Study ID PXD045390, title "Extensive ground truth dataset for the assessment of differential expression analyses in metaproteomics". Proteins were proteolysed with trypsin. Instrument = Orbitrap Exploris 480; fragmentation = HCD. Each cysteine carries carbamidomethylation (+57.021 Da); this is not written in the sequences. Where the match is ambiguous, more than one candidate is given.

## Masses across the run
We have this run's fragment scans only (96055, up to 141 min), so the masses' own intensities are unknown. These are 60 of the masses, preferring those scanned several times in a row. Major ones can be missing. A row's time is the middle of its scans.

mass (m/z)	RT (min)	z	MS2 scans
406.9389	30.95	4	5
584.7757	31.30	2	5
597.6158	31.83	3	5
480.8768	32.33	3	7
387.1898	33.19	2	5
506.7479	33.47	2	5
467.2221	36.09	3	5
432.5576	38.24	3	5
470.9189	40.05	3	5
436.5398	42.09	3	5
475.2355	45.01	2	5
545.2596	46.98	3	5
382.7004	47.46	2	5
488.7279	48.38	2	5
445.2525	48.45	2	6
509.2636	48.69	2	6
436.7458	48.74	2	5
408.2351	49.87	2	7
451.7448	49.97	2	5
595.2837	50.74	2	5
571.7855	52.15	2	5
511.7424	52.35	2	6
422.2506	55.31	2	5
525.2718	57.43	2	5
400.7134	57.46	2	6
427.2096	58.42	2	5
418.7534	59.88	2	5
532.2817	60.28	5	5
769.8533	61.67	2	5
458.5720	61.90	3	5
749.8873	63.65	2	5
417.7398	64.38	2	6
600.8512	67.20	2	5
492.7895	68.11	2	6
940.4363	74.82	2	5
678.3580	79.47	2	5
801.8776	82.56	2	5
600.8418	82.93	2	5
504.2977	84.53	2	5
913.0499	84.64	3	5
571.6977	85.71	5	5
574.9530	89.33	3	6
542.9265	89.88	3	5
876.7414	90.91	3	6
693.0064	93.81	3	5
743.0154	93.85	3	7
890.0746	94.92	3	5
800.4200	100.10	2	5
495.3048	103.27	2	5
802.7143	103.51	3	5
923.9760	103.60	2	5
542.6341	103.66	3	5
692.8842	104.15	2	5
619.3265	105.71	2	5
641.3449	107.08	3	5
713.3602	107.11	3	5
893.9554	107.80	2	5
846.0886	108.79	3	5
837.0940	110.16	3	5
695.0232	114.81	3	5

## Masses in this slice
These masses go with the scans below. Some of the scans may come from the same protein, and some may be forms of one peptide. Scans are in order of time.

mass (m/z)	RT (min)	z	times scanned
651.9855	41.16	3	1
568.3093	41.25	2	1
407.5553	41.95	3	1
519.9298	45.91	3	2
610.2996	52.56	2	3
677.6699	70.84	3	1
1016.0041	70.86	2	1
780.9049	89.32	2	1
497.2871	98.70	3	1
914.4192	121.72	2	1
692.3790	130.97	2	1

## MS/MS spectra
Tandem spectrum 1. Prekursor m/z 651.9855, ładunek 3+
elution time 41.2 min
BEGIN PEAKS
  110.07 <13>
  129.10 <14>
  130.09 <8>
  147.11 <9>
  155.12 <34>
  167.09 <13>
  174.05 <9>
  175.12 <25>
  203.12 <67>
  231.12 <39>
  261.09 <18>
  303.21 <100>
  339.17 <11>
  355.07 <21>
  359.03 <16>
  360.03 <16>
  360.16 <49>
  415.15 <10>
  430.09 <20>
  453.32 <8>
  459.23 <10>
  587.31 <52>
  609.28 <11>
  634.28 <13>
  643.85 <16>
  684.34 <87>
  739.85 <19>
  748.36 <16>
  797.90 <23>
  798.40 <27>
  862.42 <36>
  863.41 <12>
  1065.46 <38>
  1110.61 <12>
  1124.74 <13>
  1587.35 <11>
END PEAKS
Best hit: unknown

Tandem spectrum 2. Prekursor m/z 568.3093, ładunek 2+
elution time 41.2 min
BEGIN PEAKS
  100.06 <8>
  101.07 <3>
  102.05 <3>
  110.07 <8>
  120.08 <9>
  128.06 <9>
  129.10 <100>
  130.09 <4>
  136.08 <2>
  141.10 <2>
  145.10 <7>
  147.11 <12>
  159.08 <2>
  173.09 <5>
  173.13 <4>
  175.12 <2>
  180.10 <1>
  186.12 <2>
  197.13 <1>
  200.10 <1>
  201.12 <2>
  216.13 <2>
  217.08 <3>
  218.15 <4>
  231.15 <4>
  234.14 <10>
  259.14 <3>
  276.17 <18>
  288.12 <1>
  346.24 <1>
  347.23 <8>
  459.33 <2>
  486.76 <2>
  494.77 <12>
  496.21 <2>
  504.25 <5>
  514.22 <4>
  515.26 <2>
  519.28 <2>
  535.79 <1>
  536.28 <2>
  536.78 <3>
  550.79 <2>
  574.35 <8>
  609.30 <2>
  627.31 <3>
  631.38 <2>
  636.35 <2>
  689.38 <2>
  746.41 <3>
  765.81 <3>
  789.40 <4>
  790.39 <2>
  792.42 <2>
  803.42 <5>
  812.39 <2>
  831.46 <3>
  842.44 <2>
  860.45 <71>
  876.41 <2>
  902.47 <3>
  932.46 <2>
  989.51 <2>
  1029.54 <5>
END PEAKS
Best hit: FKGGGDAGVLSK - very high, 99%
Matched peaks:
120.08,immonium F
129.10,y1-H2O
130.09,y1-NH3
147.11,y1
173.13,int. LS-CO
186.12,int. KG
201.12,int. LS
216.13,y2-H2O
234.14,y2
259.14,b2-NH3
276.17,b2
347.23,y3
494.77,y11 2+
574.35,y6
689.38,y7
746.41,y8
789.40,b9
803.42,y9
842.44,y10-H2O
860.45,y10
902.47,b10
989.51,b11

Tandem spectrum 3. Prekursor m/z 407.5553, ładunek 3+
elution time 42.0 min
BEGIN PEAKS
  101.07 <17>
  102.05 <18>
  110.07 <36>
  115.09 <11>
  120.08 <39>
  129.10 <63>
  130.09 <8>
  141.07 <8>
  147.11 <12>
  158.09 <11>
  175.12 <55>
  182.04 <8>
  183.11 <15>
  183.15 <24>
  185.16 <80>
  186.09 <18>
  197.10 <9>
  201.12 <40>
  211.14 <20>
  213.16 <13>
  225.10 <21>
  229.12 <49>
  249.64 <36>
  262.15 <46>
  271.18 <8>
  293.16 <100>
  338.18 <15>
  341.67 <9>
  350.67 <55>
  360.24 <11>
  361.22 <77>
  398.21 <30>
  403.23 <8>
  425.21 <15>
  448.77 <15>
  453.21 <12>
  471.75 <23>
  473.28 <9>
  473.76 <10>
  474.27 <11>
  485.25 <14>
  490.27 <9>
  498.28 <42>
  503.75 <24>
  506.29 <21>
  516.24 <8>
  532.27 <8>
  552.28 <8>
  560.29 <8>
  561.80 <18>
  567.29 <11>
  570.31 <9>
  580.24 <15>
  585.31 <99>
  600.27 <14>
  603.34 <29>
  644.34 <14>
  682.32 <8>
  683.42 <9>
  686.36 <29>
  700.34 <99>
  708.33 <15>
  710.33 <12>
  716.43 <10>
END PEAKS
Best hit: no peptide assigned

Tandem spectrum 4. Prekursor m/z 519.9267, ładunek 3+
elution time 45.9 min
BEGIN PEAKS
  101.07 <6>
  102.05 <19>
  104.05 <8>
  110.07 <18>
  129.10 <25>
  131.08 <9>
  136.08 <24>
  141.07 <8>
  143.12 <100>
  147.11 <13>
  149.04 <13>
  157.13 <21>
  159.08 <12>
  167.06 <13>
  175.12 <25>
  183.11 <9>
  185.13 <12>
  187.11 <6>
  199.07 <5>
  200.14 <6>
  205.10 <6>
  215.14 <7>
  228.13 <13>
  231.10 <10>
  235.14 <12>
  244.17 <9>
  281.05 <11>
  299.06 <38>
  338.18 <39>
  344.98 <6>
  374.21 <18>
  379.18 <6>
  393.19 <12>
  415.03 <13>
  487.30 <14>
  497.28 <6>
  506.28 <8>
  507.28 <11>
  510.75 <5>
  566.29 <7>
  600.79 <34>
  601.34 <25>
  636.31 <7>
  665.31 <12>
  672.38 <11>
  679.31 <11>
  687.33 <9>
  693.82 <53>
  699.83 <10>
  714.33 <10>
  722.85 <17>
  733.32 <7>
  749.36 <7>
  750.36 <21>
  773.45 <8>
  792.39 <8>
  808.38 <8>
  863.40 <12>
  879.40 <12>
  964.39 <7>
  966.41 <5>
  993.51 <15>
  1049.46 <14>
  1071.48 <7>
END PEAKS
Best hit: LANEHGYTANLQAR - high, 90%
Matched peaks:
101.07,immonium Q
102.05,immonium E
110.07,immonium H
136.08,immonium Y
157.13,a2
175.12,y1
185.13,b2
374.21,y3
487.30,y4
601.34,y5
672.38,y6
687.33,y12 2+
714.33,y13-NH3 2+
722.85,y13 2+
993.51,y9
1071.48,b10

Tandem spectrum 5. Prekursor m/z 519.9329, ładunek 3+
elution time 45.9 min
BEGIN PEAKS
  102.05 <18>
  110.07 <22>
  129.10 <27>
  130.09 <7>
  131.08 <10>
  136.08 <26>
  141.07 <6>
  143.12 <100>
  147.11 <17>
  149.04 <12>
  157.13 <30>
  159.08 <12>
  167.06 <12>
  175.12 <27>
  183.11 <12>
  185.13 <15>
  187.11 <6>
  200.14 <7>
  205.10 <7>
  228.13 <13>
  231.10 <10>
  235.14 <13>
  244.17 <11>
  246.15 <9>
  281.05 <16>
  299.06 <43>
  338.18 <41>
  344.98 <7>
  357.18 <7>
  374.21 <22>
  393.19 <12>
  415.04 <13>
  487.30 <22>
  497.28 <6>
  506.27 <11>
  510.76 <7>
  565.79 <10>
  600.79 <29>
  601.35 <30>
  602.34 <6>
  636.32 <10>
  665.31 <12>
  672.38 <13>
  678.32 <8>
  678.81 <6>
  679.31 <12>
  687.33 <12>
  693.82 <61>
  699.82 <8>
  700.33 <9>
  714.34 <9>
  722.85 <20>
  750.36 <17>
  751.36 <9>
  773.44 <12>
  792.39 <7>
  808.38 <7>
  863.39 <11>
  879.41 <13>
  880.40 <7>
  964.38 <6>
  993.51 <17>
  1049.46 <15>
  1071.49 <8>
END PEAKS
Same precursor as scan 4 and at about the same time. Recurring here: that scan's y1, y3, y4, y5, y6, y9, y12 2+ and y13 2+.
Best hit: LANEHGYTANLQAR - very high, 99%
Matched peaks:
102.05,immonium E
110.07,immonium H
136.08,immonium Y
157.13,a2
175.12,y1
185.13,b2
246.15,y2
374.21,y3
487.30,y4
565.79,y10 2+
601.35,y5
672.38,y6
678.32,y12-H2O 2+
678.81,y12-NH3 2+
687.33,y12 2+
714.34,y13-NH3 2+
722.85,y13 2+
773.44,y7
993.51,y9
1071.49,b10

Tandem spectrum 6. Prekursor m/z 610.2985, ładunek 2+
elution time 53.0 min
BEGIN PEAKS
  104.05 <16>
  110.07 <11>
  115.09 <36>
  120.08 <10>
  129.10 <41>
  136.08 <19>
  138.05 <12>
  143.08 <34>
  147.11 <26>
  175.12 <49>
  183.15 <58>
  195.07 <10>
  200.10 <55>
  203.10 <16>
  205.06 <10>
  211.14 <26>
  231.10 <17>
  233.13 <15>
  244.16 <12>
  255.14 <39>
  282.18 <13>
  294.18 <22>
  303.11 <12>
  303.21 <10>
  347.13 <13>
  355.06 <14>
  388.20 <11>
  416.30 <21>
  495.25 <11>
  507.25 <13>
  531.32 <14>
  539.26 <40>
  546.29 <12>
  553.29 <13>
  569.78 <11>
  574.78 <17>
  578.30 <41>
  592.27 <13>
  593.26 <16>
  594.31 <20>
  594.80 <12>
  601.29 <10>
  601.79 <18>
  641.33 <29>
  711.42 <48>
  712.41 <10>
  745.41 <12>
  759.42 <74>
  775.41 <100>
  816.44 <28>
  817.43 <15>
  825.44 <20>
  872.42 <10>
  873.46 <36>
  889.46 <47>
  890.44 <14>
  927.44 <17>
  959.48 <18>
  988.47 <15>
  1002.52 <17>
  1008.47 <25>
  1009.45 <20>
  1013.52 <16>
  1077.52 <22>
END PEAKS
Best hit: no reliable match

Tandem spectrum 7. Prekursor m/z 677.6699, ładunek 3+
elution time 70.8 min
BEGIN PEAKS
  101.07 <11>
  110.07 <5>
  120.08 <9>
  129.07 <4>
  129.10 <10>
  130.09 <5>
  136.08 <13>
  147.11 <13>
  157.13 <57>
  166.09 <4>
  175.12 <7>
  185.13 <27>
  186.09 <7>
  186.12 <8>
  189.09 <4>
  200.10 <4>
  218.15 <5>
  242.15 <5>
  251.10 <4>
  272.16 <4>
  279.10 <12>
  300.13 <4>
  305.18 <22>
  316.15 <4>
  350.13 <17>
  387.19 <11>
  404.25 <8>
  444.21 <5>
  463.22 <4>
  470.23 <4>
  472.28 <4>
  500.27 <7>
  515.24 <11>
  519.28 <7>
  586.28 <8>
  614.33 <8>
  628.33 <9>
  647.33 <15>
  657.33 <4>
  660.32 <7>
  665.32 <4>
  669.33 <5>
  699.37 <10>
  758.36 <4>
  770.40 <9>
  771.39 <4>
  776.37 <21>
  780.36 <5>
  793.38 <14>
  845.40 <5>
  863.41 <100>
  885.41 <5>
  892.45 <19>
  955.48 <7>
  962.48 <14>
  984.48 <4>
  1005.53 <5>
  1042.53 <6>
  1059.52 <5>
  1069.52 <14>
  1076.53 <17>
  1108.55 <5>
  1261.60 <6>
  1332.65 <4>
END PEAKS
Best hit: AISDLQAAGQNVSEQDVSAK - very high, 99%
Matched peaks:
101.07,immonium Q
129.07,int. AG
129.10,y1-H2O
130.09,y1-NH3
147.11,y1
157.13,a2
185.13,b2
186.09,int. GQ
200.10,int. QA
218.15,y2
242.15,int. LQ
272.16,b3
305.18,y3
316.15,int. ISD
387.19,b4
404.25,y4
444.21,int. SDLQ
472.28,a5
500.27,b5
519.28,y5
628.33,b6
647.33,y6
699.37,b7
758.36,y7-H2O
770.40,b8
776.37,y7
845.40,y8-H2O
863.41,y8
955.48,b10
962.48,y9
1069.52,b11
1076.53,y10
1261.60,y12
1332.65,y13

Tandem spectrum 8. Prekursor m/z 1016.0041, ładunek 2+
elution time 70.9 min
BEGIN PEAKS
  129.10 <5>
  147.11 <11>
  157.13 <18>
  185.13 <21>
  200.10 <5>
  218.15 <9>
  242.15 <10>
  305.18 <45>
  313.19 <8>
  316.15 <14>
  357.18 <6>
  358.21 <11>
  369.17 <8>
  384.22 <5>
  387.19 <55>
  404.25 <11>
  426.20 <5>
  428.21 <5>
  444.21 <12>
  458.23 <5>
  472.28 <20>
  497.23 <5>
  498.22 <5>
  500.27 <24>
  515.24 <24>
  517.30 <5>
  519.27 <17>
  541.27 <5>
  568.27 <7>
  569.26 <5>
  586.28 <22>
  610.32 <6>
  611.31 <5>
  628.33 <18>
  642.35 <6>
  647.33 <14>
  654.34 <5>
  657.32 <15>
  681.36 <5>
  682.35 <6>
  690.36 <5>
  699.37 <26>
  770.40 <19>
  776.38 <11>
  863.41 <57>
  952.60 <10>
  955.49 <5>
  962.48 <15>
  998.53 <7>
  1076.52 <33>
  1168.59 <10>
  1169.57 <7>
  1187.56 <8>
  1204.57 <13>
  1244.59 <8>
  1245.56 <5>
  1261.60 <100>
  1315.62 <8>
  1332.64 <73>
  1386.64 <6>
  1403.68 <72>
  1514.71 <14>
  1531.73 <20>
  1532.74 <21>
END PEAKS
The same neutral mass as scan 7, at another charge and at about the same time. Recurring here: scan 7's y5, y6, y7, y8, y9, y10, y12 and y13.
Best hit: AISDLQAAGQNVSEQDVSAK - very high, 99%
Matched peaks:
129.10,y1-H2O
147.11,y1
157.13,a2
185.13,b2
200.10,int. QA
218.15,y2
242.15,int. LQ
305.18,y3
313.19,int. LQA
316.15,int. ISD
357.18,int. DLQ
369.17,b4-H2O
384.22,int. LQAA
387.19,b4
404.25,y4
428.21,int. DLQA
444.21,int. SDLQ
472.28,a5
500.27,b5
519.27,y5
610.32,b6-H2O
611.31,b6-NH3
628.33,b6
647.33,y6
681.36,b7-H2O
699.37,b7
770.40,b8
776.38,y7
863.41,y8
955.49,b10
962.48,y9
1076.52,y10
1168.59,b12
1187.56,y11-NH3
1204.57,y11
1261.60,y12
1315.62,y13-NH3
1332.64,y13
1386.64,y14-NH3
1403.68,y14
1514.71,y15-NH3
1531.73,y15
1532.74,y15 isotope

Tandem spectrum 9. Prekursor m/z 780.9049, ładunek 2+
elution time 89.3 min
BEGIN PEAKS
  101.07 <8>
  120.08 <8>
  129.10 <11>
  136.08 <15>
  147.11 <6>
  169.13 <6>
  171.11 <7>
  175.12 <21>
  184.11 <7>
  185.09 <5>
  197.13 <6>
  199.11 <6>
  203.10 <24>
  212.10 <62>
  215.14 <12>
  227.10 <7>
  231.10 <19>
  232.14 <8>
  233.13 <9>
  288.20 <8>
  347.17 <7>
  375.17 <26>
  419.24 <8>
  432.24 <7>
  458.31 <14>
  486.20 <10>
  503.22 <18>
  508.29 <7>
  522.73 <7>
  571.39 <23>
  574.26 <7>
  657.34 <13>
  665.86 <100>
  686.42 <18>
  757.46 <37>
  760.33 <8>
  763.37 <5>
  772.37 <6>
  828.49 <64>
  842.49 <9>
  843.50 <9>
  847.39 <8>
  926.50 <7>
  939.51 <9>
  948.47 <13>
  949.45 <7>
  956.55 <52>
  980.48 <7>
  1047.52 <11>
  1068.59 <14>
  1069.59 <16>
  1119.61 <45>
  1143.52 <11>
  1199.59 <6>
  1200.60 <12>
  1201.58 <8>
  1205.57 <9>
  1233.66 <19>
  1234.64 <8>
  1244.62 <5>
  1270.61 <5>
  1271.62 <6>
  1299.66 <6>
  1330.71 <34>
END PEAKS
Best hit: TEPNYQAADLGLIR - very high, 99%
Matched peaks:
101.07,immonium Q
136.08,immonium Y
171.11,int. LG
175.12,y1
184.11,int. PN-CO
199.11,int. EP-CO
203.10,a2
212.10,int. PN
227.10,int. EP
231.10,b2
288.20,y2
375.17,int. PNY
458.31,y4
503.22,int. PNYQ
571.39,y5
574.26,int. PNYQA
657.34,y12-NH3 2+
665.86,y12 2+
686.42,y6
757.46,y7
828.49,y8
956.55,y9
1119.61,y10
1233.66,y11
1330.71,y12

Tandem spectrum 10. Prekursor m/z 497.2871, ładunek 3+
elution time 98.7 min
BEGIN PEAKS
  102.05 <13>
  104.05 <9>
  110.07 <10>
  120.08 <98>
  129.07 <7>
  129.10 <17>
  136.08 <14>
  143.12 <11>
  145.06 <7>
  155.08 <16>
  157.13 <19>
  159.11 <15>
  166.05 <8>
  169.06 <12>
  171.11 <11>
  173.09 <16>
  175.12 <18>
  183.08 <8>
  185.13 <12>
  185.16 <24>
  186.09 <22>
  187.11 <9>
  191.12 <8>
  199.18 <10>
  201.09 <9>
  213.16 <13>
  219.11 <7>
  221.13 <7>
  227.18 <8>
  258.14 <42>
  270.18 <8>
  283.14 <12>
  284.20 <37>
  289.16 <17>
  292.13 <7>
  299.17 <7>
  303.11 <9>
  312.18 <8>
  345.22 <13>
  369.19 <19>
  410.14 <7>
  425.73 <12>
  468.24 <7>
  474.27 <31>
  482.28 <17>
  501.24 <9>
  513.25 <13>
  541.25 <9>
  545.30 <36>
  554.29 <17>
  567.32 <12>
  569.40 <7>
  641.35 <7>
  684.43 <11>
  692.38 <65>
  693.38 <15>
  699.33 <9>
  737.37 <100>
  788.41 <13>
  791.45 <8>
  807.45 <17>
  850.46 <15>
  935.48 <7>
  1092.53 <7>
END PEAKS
Best hit: SGLVGLLLPVHDNR - very high, 99%
Matched peaks:
110.07,immonium H
145.06,b2
175.12,y1
258.14,b3
270.18,int. GLV
284.20,int. GLL
289.16,y2
369.19,y6 2+
425.73,y7 2+
541.25,y4
567.32,y10 2+
737.37,y6
850.46,y7

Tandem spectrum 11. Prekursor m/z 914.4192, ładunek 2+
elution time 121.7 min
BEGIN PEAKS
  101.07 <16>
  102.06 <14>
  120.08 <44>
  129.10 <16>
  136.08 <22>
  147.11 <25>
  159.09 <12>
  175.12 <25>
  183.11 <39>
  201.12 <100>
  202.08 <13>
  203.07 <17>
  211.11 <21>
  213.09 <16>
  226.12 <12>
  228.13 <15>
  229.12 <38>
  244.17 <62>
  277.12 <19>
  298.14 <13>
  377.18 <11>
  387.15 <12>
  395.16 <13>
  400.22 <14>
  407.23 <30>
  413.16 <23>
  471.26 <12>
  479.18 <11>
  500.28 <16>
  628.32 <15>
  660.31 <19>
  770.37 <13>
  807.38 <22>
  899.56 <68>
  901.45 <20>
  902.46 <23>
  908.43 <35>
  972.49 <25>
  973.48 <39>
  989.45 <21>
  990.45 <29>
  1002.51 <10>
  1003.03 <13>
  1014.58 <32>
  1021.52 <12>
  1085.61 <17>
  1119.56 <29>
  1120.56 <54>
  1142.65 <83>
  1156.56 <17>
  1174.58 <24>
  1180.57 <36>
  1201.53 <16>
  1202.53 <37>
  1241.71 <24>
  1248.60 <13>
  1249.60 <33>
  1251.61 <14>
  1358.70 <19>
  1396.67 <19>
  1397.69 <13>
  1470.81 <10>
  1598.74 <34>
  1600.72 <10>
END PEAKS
Best hit: unassigned
Some peaks fit a peptide that may have been co-isolated: AGVTAAFSGPVDTVASAVGADPSTQILLK, charge 3, m/z 915.16; its peaks: y1 147.11, b3 228.13, b5 400.22, b6 471.26, y8 899.56, y9 1014.58, y11 1142.65, b13 1174.58, y12 1241.71, y15 1470.81

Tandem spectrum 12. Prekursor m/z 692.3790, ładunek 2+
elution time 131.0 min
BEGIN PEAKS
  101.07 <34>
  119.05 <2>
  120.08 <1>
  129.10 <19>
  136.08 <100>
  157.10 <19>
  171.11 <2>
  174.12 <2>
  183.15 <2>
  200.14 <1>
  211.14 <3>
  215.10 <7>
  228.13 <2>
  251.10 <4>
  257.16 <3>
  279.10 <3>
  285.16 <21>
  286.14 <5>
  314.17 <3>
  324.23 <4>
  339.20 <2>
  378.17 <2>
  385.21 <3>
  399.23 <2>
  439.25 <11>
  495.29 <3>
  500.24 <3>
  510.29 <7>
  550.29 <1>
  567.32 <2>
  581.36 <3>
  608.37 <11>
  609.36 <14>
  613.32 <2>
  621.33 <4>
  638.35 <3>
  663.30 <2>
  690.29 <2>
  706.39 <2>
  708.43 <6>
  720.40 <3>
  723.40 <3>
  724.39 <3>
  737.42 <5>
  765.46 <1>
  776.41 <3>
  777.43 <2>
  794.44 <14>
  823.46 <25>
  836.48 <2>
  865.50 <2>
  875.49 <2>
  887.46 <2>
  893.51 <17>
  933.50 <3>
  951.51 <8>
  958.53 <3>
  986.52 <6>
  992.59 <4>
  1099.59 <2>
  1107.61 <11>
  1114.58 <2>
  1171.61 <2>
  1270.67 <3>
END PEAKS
Best hit: no peptide assigned

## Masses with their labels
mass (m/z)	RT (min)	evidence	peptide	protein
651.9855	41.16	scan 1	unknown	-
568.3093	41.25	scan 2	FKGGGDAGVLSK	DUF1476 domain-containing protein (Q1MGX1)
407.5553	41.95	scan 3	unknown	-
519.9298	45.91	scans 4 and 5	LANEHGYTANLQAR	Transcriptional regulator (Q1M4R9)
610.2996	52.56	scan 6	unknown	-
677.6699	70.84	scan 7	AISDLQAAGQNVSEQDVSAK	DUF1476 domain-containing protein (Q1MGX1)
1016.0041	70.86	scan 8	AISDLQAAGQNVSEQDVSAK	DUF1476 domain-containing protein (Q1MGX1)
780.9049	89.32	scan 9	TEPNYQAADLGLIR	Arylesterase (Q1MJS2)
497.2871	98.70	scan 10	SGLVGLLLPVHDNR	Transcriptional regulator (Q1M4R9)
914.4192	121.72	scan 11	unknown	-
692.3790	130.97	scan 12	unknown	-

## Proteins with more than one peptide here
- Scans 2, 7 and 8: 2 peptides of DUF1476 domain-containing protein (RL2304, Q1MGX1, Rhizobium johnstonii). These scans cover residues 58-89 of its 101 residues.
- Scans 4, 5 and 10: 2 peptides of Transcriptional regulator (pRL120189, Q1M4R9, Rhizobium johnstonii). These scans cover residues 49-62 and 69-82 of its 352 residues.